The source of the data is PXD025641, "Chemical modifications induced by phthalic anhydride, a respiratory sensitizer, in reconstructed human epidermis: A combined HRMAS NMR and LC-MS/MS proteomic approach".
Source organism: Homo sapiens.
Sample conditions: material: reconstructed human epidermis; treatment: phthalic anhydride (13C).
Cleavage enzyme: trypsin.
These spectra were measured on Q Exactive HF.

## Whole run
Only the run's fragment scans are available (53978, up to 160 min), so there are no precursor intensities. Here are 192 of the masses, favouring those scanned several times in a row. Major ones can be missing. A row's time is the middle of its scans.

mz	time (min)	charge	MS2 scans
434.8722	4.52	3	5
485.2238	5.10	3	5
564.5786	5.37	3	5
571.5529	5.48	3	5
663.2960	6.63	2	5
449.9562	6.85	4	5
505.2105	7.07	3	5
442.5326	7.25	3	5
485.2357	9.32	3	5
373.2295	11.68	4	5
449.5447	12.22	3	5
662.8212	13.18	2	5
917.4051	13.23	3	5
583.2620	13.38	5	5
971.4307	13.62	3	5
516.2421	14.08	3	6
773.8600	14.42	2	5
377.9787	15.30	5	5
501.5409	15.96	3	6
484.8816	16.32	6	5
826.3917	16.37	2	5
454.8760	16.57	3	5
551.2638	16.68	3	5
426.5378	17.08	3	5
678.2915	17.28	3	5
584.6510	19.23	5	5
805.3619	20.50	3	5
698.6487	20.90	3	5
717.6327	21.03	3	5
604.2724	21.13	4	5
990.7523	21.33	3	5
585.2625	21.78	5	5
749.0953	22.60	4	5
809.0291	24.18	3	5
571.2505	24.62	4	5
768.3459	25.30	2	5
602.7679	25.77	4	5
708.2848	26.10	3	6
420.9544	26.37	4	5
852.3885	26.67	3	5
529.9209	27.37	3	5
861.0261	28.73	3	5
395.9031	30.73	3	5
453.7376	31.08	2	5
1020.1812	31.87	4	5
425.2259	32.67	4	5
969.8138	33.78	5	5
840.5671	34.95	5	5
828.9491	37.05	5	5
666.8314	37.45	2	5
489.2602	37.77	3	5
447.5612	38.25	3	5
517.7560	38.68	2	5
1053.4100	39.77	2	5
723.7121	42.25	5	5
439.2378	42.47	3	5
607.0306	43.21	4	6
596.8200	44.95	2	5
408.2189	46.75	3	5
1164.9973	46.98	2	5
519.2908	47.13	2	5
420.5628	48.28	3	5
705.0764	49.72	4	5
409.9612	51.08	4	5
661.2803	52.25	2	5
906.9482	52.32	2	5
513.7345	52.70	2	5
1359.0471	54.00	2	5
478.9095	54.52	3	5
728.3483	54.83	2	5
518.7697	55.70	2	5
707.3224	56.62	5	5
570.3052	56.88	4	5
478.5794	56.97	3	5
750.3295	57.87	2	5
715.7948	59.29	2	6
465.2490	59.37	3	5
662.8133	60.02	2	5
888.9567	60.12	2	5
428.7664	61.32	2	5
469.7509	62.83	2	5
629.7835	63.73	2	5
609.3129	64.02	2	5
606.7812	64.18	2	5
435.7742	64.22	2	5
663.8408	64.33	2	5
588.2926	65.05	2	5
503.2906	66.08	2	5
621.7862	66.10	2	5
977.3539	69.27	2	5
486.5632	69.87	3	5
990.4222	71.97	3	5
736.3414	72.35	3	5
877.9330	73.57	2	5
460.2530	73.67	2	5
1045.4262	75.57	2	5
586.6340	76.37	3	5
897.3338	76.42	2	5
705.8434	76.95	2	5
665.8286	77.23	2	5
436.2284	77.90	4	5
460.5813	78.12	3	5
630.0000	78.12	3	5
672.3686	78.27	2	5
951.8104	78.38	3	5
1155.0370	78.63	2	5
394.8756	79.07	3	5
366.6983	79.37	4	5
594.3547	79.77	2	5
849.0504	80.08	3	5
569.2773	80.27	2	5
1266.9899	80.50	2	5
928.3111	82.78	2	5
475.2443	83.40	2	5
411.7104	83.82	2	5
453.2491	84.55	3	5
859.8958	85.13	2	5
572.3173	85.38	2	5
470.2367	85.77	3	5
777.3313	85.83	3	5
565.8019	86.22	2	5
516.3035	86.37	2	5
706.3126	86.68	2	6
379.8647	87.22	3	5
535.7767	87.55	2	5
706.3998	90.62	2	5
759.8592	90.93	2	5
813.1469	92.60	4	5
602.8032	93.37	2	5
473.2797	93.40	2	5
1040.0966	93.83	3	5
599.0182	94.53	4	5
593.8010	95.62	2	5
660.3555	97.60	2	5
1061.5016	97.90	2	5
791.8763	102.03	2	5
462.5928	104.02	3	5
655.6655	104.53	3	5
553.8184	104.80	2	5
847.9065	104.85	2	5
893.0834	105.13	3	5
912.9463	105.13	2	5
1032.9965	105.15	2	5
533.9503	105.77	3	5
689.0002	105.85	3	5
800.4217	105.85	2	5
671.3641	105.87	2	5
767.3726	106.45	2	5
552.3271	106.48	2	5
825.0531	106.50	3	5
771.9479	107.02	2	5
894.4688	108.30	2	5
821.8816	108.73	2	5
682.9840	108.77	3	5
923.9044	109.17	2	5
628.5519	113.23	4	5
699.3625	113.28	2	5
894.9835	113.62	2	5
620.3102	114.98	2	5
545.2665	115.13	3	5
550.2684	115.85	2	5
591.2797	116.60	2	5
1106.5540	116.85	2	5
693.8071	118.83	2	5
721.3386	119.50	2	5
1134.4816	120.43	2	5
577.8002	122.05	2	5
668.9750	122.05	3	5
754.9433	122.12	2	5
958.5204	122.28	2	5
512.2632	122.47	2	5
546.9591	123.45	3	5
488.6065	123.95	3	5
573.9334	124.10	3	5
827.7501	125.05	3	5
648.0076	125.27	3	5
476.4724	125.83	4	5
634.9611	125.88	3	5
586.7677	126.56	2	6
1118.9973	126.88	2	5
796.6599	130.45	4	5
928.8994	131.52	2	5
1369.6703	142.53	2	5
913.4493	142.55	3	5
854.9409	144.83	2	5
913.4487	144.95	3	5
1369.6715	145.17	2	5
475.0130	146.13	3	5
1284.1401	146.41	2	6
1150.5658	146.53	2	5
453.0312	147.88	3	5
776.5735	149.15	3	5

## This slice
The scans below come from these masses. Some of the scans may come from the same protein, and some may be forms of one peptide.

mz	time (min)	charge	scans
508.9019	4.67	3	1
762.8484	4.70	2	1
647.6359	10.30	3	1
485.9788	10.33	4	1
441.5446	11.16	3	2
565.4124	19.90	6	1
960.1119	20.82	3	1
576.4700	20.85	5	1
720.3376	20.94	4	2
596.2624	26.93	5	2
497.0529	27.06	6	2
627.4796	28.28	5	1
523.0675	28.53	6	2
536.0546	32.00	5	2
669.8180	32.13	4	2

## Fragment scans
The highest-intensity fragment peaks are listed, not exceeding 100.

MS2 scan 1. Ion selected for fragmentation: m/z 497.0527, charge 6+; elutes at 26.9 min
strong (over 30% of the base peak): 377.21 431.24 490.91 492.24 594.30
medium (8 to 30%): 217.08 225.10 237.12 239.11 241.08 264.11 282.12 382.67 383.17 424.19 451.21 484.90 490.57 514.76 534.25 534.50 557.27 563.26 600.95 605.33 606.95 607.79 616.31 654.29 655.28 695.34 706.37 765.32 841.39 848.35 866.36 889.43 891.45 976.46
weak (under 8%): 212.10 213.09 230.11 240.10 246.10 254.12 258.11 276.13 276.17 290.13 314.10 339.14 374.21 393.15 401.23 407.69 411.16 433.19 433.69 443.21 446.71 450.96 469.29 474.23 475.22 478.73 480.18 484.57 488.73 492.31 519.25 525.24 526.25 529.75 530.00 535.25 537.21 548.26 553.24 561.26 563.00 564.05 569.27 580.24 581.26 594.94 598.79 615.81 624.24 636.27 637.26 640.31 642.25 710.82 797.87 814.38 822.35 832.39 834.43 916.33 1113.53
Peak annotations:
431.24	y4
594.30	y5
695.34	y6
282.12	internal-SGH
557.27	y10^2
264.11	internal-SGH-H2O
976.46	y9
607.79	y11^2
889.43	y8
841.39	y16^2
451.21	y12^3
606.95	y17^3
383.17	internal-THSG
561.26	y16^3
624.24	b7-H2O
339.14	b4
411.16	internal-GHSE
374.21	y3
548.26	y10-H2O^2
598.79	y11-H2O^2
642.25	b7
797.87	y15^2
407.69	y7-H2O^2
537.21	b6-H2O
1113.53	y10
488.73	y9^2
710.82	y13-H2O^2
Putative peptide: GSGHSESSDSEVHSGVSHTHSGHTYGQAR
Certainty: 0.98
Also possible: n/a
Source protein: Filaggrin-2 (FLG2, Q5D862)

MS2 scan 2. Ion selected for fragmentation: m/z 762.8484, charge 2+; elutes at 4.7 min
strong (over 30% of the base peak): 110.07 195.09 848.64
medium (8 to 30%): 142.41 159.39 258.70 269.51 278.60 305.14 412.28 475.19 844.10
Peak annotations:
110.07	Imm-H
195.09	b2
305.14	b3-H2O
Putative peptide: HGQSGHGQSTQTGSR
Certainty: 0.60
Also possible: n/a
Source protein: Filaggrin-2 (FLG2, Q5D862), if the peptide is right

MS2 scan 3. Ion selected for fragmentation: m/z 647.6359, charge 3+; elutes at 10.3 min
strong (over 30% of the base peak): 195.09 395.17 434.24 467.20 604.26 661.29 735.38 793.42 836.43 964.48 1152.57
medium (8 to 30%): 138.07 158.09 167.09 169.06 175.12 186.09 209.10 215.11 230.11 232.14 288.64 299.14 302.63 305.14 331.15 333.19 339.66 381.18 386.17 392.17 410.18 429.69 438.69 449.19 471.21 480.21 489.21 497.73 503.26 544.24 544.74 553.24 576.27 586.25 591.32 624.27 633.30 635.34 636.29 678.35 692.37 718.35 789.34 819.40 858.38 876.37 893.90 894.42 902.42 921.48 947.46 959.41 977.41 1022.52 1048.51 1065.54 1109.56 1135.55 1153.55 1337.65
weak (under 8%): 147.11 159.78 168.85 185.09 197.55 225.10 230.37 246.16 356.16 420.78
Peak annotations:
195.09	b2
836.43	y8
735.38	y7
395.17	b8^2
434.24	y4
467.20	b5
964.48	y9
604.26	b6
1152.57	y11
661.29	b7
718.35	y7-NH3
789.34	b8
186.09	internal-GQ
947.46	y9-NH3
678.35	y6
819.40	y8-NH3
175.12	y1
1048.51	y10-NH3
333.19	y3
1065.54	y10
302.63	b6^2
1337.65	y13
576.27	a6
167.09	a2
902.42	y18^2
429.69	b9-H2O^2
232.14	y2
480.21	b10-H2O^2
586.25	b6-H2O
876.37	b9
544.24	b11-H2O^2
438.69	b9^2
230.11	internal-TQ
386.17	b8-H2O^2
305.14	b3-H2O
449.19	b5-H2O
410.18	b4
553.24	b11^2
591.32	y5
1135.55	y11-NH3
392.17	b4-H2O
959.41	b10-H2O
893.90	y18-NH3^2
489.21	b10^2
977.41	b10
158.09	y1-NH3
215.11	y2-NH3
331.15	b7^2
225.10	b5-H2O^2
Putative peptide: HGQSGHGQSTQTGSR[Deamidated]TTGR
Certainty: 0.90
Also possible: n/a
Source protein: Filaggrin-2 (FLG2, Q5D862)

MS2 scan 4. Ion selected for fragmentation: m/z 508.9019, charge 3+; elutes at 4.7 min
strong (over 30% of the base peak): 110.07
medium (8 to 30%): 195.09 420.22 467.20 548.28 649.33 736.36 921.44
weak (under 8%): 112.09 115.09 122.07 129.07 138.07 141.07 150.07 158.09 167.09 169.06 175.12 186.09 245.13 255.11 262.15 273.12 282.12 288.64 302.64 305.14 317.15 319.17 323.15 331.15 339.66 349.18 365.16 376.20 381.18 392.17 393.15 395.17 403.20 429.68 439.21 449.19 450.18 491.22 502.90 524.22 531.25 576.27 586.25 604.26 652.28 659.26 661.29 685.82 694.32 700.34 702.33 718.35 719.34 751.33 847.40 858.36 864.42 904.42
Relative to scan 3, the neutral mass is about 416.20 Da lighter. The peaks in common include scan 3's b2, b5, b6, b6^2, b7, b7^2, b8^2 and y1. Shifted by that mass: that scan's y6 to 262.15 (y2 here), y7 to 319.17 (y3 here), y8 to 420.22 (y4 here), y9 to 548.28 (y5 here), y10 to 649.33 (y6 here).
Peak annotations:
110.07	Imm-H
736.36	y7
921.44	y9
195.09	b2
467.20	b5
420.22	y4
649.33	y6
548.28	y5
319.17	y3
175.12	y1
864.42	y8
167.09	a2
302.64	b6^2
604.26	b6
186.09	internal-GQ
449.19	b5-H2O
331.15	b7^2
904.42	y9-NH3
439.21	a5
395.17	b8^2
661.29	b7
262.15	y2
694.32	y14^2
305.14	b3-H2O
576.27	a6
158.09	y1-NH3
847.40	y8-NH3
403.20	y4-NH3
531.25	y5-NH3
323.15	b3
273.12	internal-GQS
245.13	y2-NH3
502.90	parent-H2O^3
450.18	b5-NH3
718.35	y7-H2O
429.68	b9-H2O^2
112.09	Imm-R-NH3
393.15	b4-NH3
586.25	b6-H2O
858.36	b9-H2O
255.11	internal-GQS-H2O
392.17	b4-H2O
317.15	internal-QST
282.12	internal-SGH
685.82	y14-NH3^2
Putative peptide: HGQSGHGQSTQTGSR
Certainty: 0.99
Also possible: n/a
Source protein: Filaggrin-2 (FLG2, Q5D862)

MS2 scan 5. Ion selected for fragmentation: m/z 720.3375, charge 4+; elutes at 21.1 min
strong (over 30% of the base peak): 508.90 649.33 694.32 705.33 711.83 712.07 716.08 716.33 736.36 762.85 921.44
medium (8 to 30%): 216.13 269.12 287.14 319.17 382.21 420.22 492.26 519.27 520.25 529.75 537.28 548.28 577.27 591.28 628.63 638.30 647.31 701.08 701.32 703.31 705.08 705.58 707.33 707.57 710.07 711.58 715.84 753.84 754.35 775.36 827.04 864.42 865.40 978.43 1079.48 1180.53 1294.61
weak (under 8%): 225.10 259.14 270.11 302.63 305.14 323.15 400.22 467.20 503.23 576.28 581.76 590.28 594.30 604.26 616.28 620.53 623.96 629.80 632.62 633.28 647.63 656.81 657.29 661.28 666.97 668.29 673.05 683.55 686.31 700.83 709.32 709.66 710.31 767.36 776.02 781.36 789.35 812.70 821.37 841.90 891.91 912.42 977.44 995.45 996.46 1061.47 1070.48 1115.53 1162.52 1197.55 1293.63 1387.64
Relative to scan 4, the neutral mass is about 1353.64 Da heavier. The peaks in common include that scan's y3, y4, y5, y6, y7, y8, y9 and y14^2.
Peak annotations:
762.85	y15^2
716.33	parent-NH3^4 iso1
716.08	parent-NH3^4
508.90	y15^3
921.44	y9
736.36	y7
694.32	y14^2
705.33	b7-NH3
649.33	y6
520.25	b5-NH3
864.42	y8
978.43	b10-NH3
715.84	parent-H2O^4
287.14	b3
548.28	y5
420.22	y4
319.17	y3
1079.48	b11-NH3
269.12	b3-H2O
754.35	y15-NH3^2
1180.53	b12-NH3
529.75	y10^2
537.28	b5
628.63	y18^3
519.27	b5-H2O
827.04	y24^3
577.27	b6-NH3
382.21	b4-H2O
753.84	y15-H2O^2
977.44	b10-H2O
1162.52	y23-H2O^2
1197.55	b12
666.97	y19^3
995.45	b10
1387.64	y14
270.11	b3-NH3
656.81	y13-H2O^2
590.28	b12-H2O^2
1070.48	y21-NH3^2
657.29	y13-NH3^2
781.36	y23^3
323.15	internal-HGQ
259.14	a3
1115.53	y11
400.22	b4
891.91	y17^2
594.30	b6
Putative peptide: QGTIHGQTGDTTR[Deamidated]HGQSGHGQSTQTGSR
Certainty: 0.85
Also possible: n/a
Source protein: Filaggrin-2 (FLG2, Q5D862)

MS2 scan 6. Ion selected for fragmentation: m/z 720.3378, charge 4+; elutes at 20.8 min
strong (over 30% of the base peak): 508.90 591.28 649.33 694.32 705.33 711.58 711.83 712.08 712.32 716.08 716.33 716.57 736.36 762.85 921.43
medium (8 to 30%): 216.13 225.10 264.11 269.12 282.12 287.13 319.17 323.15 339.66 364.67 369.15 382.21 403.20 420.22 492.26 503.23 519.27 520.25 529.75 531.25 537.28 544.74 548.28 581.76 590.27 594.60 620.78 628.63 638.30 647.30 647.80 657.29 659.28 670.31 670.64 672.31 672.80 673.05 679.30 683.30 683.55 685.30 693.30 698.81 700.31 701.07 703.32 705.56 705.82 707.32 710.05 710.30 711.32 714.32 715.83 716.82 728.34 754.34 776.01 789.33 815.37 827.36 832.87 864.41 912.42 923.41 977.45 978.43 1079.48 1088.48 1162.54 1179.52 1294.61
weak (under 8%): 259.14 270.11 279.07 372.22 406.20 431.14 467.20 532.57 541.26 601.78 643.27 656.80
Peak annotations:
762.85	y15^2
736.36	y7
921.43	y9
716.08	parent-NH3^4 iso1
508.90	y15^3
705.33	b7-NH3
649.33	y6
694.32	y14^2
520.25	b5-NH3
548.28	y5
978.43	b10-NH3
420.22	y4
864.41	y8
287.13	b3
319.17	y3
282.12	internal-SGH
1079.48	b11-NH3
715.83	parent-NH3^4
269.12	b3-H2O
382.21	b4-H2O
264.11	internal-SGH-H2O
977.45	b10-H2O
657.29	y13-NH3^2
754.34	y15-NH3^2
1162.54	y23-NH3^2
323.15	internal-HGQ
529.75	y10^2
519.27	b5-H2O
531.25	y5-NH3
590.27	b12-H2O^2
1179.52	b12-H2O
537.28	b5
403.20	y4-NH3
656.80	y13-H2O^2
601.78	y12^2
259.14	a3
270.11	b3-NH3
Putative peptide: QGTIHGQTGDTTRHGQSGHGQSTQTGSR via the M+1 peak
Certainty: 0.90
Also possible: n/a
Source protein: Filaggrin-2 (FLG2, Q5D862)

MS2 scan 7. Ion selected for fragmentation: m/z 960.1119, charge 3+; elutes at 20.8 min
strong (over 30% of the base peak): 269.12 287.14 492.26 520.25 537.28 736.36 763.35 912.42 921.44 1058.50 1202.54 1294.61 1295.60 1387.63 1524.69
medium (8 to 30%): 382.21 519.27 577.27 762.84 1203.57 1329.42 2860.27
Peak annotations:
520.25	b5-NH3
1387.63	y14
921.44	y9
1524.69	y15
287.14	b3
537.28	b5
763.35	y15^2 iso1
1058.50	y10
736.36	y7
269.12	b3-H2O
762.84	y15^2
577.27	b6-NH3
382.21	b4-H2O
519.27	b5-H2O
Putative peptide: QGTIHGQTGDTTRHGQSGHGQSTQTGSR via the M+1 peak
Certainty: 0.50
Also possible: QGTIHGQ[Deamidated]TGDTTRHGQSGHGQSTQTGSR (0.25); QGTIHGQTGDTTRHGQ[Deamidated]SGHGQSTQTGSR (0.10)
Source protein: Filaggrin-2 (FLG2, Q5D862)

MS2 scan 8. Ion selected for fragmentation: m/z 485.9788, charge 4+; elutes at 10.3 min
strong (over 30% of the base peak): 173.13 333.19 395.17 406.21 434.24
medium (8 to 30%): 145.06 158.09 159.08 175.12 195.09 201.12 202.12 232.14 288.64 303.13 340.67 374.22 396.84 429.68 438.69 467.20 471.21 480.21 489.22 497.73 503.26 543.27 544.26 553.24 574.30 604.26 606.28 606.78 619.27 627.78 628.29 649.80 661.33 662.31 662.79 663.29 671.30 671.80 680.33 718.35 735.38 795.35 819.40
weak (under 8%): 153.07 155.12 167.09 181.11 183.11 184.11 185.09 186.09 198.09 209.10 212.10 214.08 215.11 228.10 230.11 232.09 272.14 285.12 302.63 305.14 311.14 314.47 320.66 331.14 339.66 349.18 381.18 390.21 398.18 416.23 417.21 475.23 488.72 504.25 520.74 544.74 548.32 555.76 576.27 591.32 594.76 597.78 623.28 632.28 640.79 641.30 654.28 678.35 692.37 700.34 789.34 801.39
The same neutral mass as scan 3, in a different charge state and at about the same time. Recurring here: that scan's b11^2, y1, y2, y3, y4, y5, y6 and y7.
Peak annotations:
434.24	y4
333.19	y3
395.17	b8^2
480.21	b10-H2O^2
718.35	y7-NH3
661.33	y6-NH3
175.12	y1
574.30	y5-NH3
438.69	b9^2
232.14	y2
489.22	b10^2
195.09	b2
429.68	b9-H2O^2
604.26	b6
202.12	internal-TQ-CO
553.24	b11^2
467.20	b5
819.40	y8-NH3
145.06	internal-SG
158.09	y1-NH3
735.38	y7
159.08	internal-TG
789.34	b8
186.09	internal-GQ
632.28	b13^2
417.21	y4-NH3
678.35	y6
591.32	y5
305.14	b3-H2O
212.10	internal-TQ-H2O
594.76	b12-H2O^2
167.09	a2
416.23	y4-H2O
215.11	y2-NH3
623.28	b13-H2O^2
302.63	b6^2
544.74	b11-NH3^2
331.14	b7^2
230.11	internal-TQ
576.27	a6
Putative peptide: HGQSGHGQSTQTGSR[Deamidated]TTGR
Certainty: 0.90
Also possible: n/a
Source protein: Filaggrin-2 (FLG2, Q5D862)

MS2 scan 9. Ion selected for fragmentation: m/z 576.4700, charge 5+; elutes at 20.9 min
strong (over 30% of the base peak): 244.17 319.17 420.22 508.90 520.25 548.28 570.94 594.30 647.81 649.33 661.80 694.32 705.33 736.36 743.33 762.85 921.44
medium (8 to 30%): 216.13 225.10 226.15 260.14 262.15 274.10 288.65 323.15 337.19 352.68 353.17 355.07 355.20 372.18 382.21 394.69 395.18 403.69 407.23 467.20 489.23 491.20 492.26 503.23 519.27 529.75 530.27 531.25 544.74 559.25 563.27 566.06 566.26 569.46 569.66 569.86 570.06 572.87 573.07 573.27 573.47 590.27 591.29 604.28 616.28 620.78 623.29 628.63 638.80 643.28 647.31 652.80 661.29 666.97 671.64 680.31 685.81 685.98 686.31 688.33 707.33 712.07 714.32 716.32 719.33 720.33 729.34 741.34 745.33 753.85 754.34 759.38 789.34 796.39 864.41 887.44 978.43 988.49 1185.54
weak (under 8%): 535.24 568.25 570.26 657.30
The same neutral mass as scan 5, at another charge and at about the same time. The peaks in common include scan 5's y8, y9, y10^2, y14^2, y15^2, y15^3, y18^3 and y19^3.
Peak annotations:
420.22	y4
762.85	y15^2
736.36	y7
694.32	y14^2
705.33	b7-NH3
319.17	y3
921.44	y9
548.28	y5
594.30	b6
508.90	y15^3
649.33	y6
520.25	b5-NH3
573.27	parent-NH3^5 iso1
573.07	parent-NH3^5
572.87	parent-H2O^5
531.25	y5-NH3
754.34	y15-NH3^2
864.41	y8
260.14	b5-H2O^2
489.23	b10-H2O^2
573.47	parent-NH3^5 iso2
382.21	b4-H2O
352.68	b7-H2O^2
686.31	y20^3 iso1
978.43	b10-NH3
666.97	y19^3
519.27	b5-H2O
288.65	b6-H2O^2
403.69	b8-NH3^2
323.15	internal-HGQ
628.63	y18^3
685.98	y20^3
590.27	b12-H2O^2
530.27	y5-H2O
274.10	internal-TGD
753.85	y15-H2O^2
685.81	y14-NH3^2
262.15	y2
353.17	b7-NH3^2
529.75	y10^2
719.33	y7-NH3
657.30	y13-NH3^2
Putative peptide: QGTIHGQTGDTTR[Deamidated]HGQSGHGQSTQTGSR
Certainty: 0.55
Also possible: QGTIHGQTGDTTRHGQSGHGQSTQTGSR via the M+1 peak (0.25)
Source protein: Filaggrin-2 (FLG2, Q5D862)

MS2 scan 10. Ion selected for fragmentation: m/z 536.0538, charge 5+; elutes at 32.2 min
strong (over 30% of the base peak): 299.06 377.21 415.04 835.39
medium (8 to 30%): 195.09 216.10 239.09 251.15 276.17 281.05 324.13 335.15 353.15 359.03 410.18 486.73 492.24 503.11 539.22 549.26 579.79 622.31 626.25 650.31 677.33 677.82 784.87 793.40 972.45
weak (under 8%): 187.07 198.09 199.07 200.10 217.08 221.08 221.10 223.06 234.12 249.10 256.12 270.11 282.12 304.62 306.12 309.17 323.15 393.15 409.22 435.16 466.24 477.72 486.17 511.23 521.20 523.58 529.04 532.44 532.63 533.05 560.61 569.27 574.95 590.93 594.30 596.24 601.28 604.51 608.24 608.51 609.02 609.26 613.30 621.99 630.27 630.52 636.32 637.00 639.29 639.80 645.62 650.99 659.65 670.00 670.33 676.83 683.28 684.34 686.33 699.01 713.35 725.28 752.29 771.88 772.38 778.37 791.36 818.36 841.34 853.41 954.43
Peak annotations:
377.21	y3
835.39	y8
549.26	y5
492.24	y4
486.73	y9^2
539.22	b5
195.09	internal-HG
650.31	y6
622.31	y12^2
276.17	y2
784.87	y15-NH3^2
677.82	y13-NH3^2
972.45	y9
353.15	b3
677.33	y13-H2O^2
410.18	b4
216.10	b2
324.13	internal-HGE
626.25	b6
335.15	b3-H2O
251.15	internal-IH
793.40	y15^2
270.11	b5^2
684.34	y20^3
574.95	y16^3
683.28	b7
217.08	internal-ES
818.36	y8-NH3
511.23	a5
306.12	internal-HGE-H2O
778.37	y7
686.33	y13^2
323.15	internal-QHG
393.15	b4-NH3
187.07	internal-GE
713.35	y21^3
853.41	y16-NH3^2
409.22	internal-SAIH
304.62	b6-H2O^2
199.07	b2-NH3
636.32	y18^3
198.09	b2-H2O
608.24	b6-H2O
841.34	b9
477.72	b10^2
954.43	b10
752.29	b8-H2O
613.30	y12-H2O^2
Putative peptide: SQHGESGSAIHGR[Deamidated]QGTIHGQTGDTTR
Certainty: 0.90
Also possible: n/a
Source protein: Filaggrin-2 (FLG2, Q5D862)

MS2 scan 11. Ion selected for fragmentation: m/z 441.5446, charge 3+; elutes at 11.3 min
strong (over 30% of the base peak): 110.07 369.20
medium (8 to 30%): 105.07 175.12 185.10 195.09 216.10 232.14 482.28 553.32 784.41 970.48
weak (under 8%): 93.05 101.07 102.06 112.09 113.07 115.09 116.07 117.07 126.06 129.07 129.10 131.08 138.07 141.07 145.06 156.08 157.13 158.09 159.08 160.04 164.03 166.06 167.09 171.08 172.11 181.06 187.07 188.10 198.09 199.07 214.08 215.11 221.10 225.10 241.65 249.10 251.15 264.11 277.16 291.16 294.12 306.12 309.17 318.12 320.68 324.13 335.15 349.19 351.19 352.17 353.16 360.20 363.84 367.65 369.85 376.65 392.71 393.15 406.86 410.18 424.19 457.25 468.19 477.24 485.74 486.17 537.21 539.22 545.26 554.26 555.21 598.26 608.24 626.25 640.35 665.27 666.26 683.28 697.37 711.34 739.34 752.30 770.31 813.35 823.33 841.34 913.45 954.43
Against scan 10, the neutral mass is about 1353.62 Da lighter. Shared peaks include scan 10's b2, b3, b4, b5, b6, b7, b9 and b10.
Peak annotations:
110.07	Imm-H
369.20	y3
232.14	y2
482.28	y4
185.10	y3^2
175.12	y1
195.09	internal-HG
553.32	y5
216.10	b2
784.41	y8
970.48	y10
335.15	b3-H2O
369.85	y11^3
353.16	b3
823.33	b9-H2O
159.08	internal-SA
841.34	b9
241.65	y4^2
626.25	b6
187.07	internal-GE
752.30	b8-H2O
770.31	b8
697.37	y7
141.07	internal-SA-H2O
352.17	y3-NH3
324.13	internal-HGE
199.07	b2-NH3
640.35	y6
608.24	b6-H2O
306.12	internal-HGE-H2O
485.74	y10^2
145.06	internal-SG
683.28	b7
167.09	internal-HG-CO
392.71	y8^2
913.45	y9
349.19	y7^2
112.09	Imm-R-NH3
277.16	y5^2
539.22	b5
215.11	y2-NH3
131.08	internal-SA-CO
320.68	y6^2
665.27	b7-H2O
198.09	b2-H2O
158.09	y1-NH3
954.43	b10
545.26	y11-H2O^2
393.15	b4-NH3
102.06	Imm-E
410.18	b4
101.07	Imm-Q
813.35	a9
188.10	a2
598.26	a6
117.07	internal-SG-CO
251.15	internal-IH
376.65	b8-H2O^2
Putative peptide: SQHGESGSAIHGR
Certainty: 0.99
Also possible: n/a
Source protein: Filaggrin-2 (FLG2, Q5D862)

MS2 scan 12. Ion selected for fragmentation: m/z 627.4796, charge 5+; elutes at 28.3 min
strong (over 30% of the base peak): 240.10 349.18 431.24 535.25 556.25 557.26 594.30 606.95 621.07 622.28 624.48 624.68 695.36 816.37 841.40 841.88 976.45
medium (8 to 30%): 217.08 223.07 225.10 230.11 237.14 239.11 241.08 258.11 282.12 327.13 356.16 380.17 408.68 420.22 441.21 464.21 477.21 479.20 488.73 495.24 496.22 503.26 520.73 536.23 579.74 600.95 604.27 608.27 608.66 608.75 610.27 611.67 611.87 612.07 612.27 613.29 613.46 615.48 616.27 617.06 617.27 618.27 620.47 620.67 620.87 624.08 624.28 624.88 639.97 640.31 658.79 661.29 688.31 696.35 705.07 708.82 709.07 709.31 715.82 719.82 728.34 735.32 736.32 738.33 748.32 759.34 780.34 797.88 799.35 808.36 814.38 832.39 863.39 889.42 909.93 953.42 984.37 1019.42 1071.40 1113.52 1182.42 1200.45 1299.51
Against scan 1, this peptide measures about 156.09 Da heavier. Shared peaks include that scan's y8, y9, y9^2, y10, y10^2, y15^2, y16^2 and y17^3. Shifted by that mass: that scan's b4 to 495.24 (b5 here).
Peak annotations:
431.24	y4
594.30	y5
624.48	parent-NH3^5 iso2
695.36	y6
841.40	y16^2
624.68	parent-NH3^5 iso3
557.26	y10^2
606.95	y17^3
976.45	y9
832.39	y7
624.28	parent-NH3^5 iso1
719.82	y13^2
909.93	y17^2
889.42	y8
797.88	y15^2
495.24	b5
488.73	y9^2
808.36	y23^3
608.75	b12^2
639.97	y18^3
780.34	b8-H2O
282.12	internal-SGH
814.38	y7-H2O
1113.52	y10
624.08	parent-NH3^5
356.16	b7^2
Putative peptide: RGSGHSESSDSEVHSGVSHTHSGHTYGQAR
Certainty: 0.90
Also possible: n/a
Source protein: Filaggrin-2 (FLG2, Q5D862)

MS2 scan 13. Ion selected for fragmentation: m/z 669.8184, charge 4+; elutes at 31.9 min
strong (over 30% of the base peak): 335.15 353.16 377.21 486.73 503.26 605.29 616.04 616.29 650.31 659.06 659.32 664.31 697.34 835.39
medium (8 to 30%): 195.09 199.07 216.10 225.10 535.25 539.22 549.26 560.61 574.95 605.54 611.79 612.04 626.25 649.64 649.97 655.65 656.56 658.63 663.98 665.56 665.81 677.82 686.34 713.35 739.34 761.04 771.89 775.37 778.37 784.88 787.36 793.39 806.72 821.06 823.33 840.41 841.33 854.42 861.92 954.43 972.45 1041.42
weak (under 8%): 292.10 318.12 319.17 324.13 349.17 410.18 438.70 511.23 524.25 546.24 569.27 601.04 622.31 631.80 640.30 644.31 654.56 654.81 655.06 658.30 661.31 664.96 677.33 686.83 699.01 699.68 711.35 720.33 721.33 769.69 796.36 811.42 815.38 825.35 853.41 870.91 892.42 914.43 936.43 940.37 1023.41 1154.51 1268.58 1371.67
The same neutral mass as scan 10, at another charge and at about the same time. Recurring here: that scan's y8, y9, y9^2, y12^2, y13^2, y15^2, y16^3 and y21^3.
Peak annotations:
835.39	y8
616.04	y24^4
616.29	y24^4 iso1
650.31	y6
377.21	y3
353.16	b3
486.73	y9^2
335.15	b3-H2O
195.09	internal-HG
216.10	b2
954.43	b10
972.45	y9
793.39	y15^2
775.37	y23^3
841.33	b9
665.56	parent-NH3^4
549.26	y5
778.37	y7
821.06	y24^3
574.95	y16^3
677.82	y13-NH3^2
665.81	parent-NH3^4 iso1
861.92	y16^2
626.25	b6
199.07	b2-NH3
686.34	y13^2
784.88	y15-NH3^2
539.22	b5
823.33	b9-H2O
787.36	b16-H2O^2
713.35	y21^3
622.31	y12^2
796.36	b16^2
853.41	y16-NH3^2
410.18	b4
511.23	a5
546.24	b11^2
324.13	internal-HGE
1371.67	y13
677.33	y13-H2O^2
Putative peptide: SQHGESGSAIHGR[Deamidated]QGTIHGQTGDTTR
Certainty: 0.90
Also possible: n/a
Source protein: Filaggrin-2 (FLG2, Q5D862)

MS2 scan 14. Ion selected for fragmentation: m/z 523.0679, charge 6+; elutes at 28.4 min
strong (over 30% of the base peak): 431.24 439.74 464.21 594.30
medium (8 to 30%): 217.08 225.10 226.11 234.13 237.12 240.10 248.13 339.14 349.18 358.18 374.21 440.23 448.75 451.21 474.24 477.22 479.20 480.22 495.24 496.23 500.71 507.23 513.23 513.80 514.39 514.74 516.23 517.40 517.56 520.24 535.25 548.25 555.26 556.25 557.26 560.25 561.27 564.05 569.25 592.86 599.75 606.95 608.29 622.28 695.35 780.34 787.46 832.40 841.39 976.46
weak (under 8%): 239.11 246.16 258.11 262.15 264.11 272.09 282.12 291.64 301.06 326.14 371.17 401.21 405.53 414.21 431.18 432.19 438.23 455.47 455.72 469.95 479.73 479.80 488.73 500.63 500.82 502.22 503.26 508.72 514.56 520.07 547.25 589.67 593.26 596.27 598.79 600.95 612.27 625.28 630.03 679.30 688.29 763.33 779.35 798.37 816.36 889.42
The same neutral mass as scan 12, in a different charge state and at about the same time. Recurring here: scan 12's y6, y7, y8, y9, y9^2, y10^2, y16^2 and y17^3.
Peak annotations:
431.24	y4
594.30	y5
695.35	y6
520.24	parent-NH3^6
358.18	b4
557.26	y10^2
451.21	y12^3
599.75	b12-H2O^2
606.95	y17^3
480.22	y13^3
248.13	b5^2
374.21	y3
841.39	y16^2
500.71	b10^2
976.46	y9
339.14	internal-GSGH
548.25	y10-H2O^2
832.40	y7
561.27	y16^3
780.34	b8-H2O
495.24	b5
488.73	y9^2
291.64	b6^2
598.79	y11-H2O^2
246.16	y2
282.12	internal-SGH
889.42	y8
479.73	y9-H2O^2
405.53	y11^3
326.14	internal-SHT
520.07	parent-H2O^6
779.35	y22^3
264.11	internal-SGH-H2O
414.21	y4-NH3
431.18	internal-DSEV
Putative peptide: RGSGHSESSDSEVHSGVSHTHSGHTYGQAR
Certainty: 0.99
Also possible: n/a
Source protein: Filaggrin-2 (FLG2, Q5D862)

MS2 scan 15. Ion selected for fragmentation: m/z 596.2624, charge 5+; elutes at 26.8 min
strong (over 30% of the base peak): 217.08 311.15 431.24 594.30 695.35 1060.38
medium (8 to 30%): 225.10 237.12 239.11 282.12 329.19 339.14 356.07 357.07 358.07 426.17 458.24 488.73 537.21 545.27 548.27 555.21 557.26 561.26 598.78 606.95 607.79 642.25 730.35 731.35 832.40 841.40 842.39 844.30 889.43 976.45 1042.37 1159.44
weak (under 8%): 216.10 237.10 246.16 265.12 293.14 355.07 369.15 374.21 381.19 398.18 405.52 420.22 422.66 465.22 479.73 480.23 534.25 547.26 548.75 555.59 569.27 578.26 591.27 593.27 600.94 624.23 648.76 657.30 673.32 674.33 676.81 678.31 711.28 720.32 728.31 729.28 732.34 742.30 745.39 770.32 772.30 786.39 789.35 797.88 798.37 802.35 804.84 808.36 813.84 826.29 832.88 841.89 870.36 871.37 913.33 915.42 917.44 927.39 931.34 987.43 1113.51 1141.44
The same neutral mass as scan 1, in a different charge state and at about the same time. The peaks in common include that scan's y9^2, y10, y10^2, y11^2, y15^2, y16^2, y16^3 and y17^3.
Peak annotations:
431.24	y4
594.30	y5
311.15	a4
695.35	y6
217.08	internal-SE
1060.38	b11
225.10	internal-HS
339.14	b4
844.30	b9
237.12	internal-TY-CO
1159.44	b12
557.26	y10^2
1042.37	b11-H2O
841.40	y16^2
889.43	y8
976.45	y9
555.21	b6
607.79	y11^2
426.17	b5
282.12	internal-SGH
606.95	y17^3
239.11	internal-HT
832.40	y7
642.25	b7
537.21	b6-H2O
548.27	y10-H2O^2
598.78	y11-H2O^2
561.26	y16^3
488.73	y9^2
931.34	b10
804.84	b17-H2O^2
813.84	b17^2
798.37	y15^2 iso1
913.33	b10-H2O
808.36	y23^3
770.32	b16^2
398.18	a5
374.21	y3
265.12	internal-TY
1113.51	y10
711.28	b8-H2O
1141.44	b12-H2O
480.23	y13^3
479.73	y9-H2O^2
624.23	b7-H2O
797.88	y15^2
729.28	b8
826.29	b9-H2O
548.75	y10-NH3^2
405.52	y11^3
246.16	y2
832.88	y16-NH3^2
422.66	b9^2
369.15	internal-SGHS
678.31	y6-NH3
381.19	internal-VHSG
648.76	b13^2
789.35	y15-NH3^2
Putative peptide: GSGHSESSDSEVHSGVSHTHSGHTYGQAR
Certainty: 0.99
Also possible: n/a
Source protein: Filaggrin-2 (FLG2, Q5D862)

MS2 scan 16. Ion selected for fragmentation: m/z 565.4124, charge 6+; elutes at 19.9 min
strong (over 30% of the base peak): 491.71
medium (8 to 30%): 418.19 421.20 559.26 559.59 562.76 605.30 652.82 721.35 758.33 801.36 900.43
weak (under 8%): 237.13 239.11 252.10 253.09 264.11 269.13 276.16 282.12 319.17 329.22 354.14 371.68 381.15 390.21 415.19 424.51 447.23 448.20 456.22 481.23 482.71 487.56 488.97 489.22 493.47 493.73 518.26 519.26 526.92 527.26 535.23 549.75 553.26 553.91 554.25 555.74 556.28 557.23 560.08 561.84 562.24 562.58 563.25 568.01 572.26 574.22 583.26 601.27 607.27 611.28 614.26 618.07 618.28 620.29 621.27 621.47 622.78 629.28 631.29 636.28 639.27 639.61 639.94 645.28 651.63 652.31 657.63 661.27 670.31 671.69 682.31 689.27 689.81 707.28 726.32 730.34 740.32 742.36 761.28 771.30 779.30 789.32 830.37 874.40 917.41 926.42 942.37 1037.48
Peak annotations:
721.35	y14-H2O^2
562.76	y11^2
605.30	y6
421.20	y12^3
390.21	y4
319.17	y3
562.58	parent-NH3^6
354.14	internal-HSE
622.78	y12-NH3^2
282.12	internal-HSG
518.26	y5
554.25	y11-NH3^2
269.13	b2-NH3
631.29	y12^2
657.63	y19^3
730.34	y14^2
519.26	y10^2
264.11	internal-HSG-H2O
742.36	y7
1037.48	y10
371.68	y7^2
917.41	y18^2
Putative peptide: Q[Deamidated]RSSHSESSDSEVHSEASPTHSGHTHSQAGSR
Certainty: 0.50
Also possible: QRSSHSESSDSEVHSEASPTHSGHTHSQAGSR via the M+1 peak (0.40)
Source protein: Filaggrin-2 (FLG2, Q5D862)

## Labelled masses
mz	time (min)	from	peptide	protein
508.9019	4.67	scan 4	HGQSGHGQSTQTGSR	FLG2
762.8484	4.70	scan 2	HGQSGHGQSTQTGSR (uncertain)	FLG2, if the peptide is right
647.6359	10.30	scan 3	HGQSGHGQSTQTGSR[Deamidated]TTGR	FLG2
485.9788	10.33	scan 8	HGQSGHGQSTQTGSR[Deamidated]TTGR	FLG2
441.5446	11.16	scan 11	SQHGESGSAIHGR	FLG2
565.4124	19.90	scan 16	Q[Deamidated]RSSHSESSDSEVHSEASPTHSGHTHSQAGSR (uncertain)	FLG2
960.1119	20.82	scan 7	QGTIHGQTGDTTRHGQSGHGQSTQTGSR via the M+1 peak (uncertain)	FLG2
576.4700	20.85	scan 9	QGTIHGQTGDTTR[Deamidated]HGQSGHGQSTQTGSR (uncertain)	FLG2
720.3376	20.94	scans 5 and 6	QGTIHGQTGDTTRHGQSGHGQSTQTGSR via the M+1 peak	FLG2
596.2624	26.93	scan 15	GSGHSESSDSEVHSGVSHTHSGHTYGQAR	FLG2
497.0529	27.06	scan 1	GSGHSESSDSEVHSGVSHTHSGHTYGQAR	FLG2
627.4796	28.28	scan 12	RGSGHSESSDSEVHSGVSHTHSGHTYGQAR	FLG2
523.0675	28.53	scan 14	RGSGHSESSDSEVHSGVSHTHSGHTYGQAR	FLG2
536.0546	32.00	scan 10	SQHGESGSAIHGR[Deamidated]QGTIHGQTGDTTR	FLG2
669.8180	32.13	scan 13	SQHGESGSAIHGR[Deamidated]QGTIHGQTGDTTR	FLG2

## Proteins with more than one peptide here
- Scans 1, 3, 4, 5, 6, 7, 8, 9, 10, 11, 12, 13, 14, 15 and 16: 8 peptides of Filaggrin-2 (FLG2, Q5D862). These scans cover residues 2101-2207 of its 2391 residues. Scan 2 may belong here too.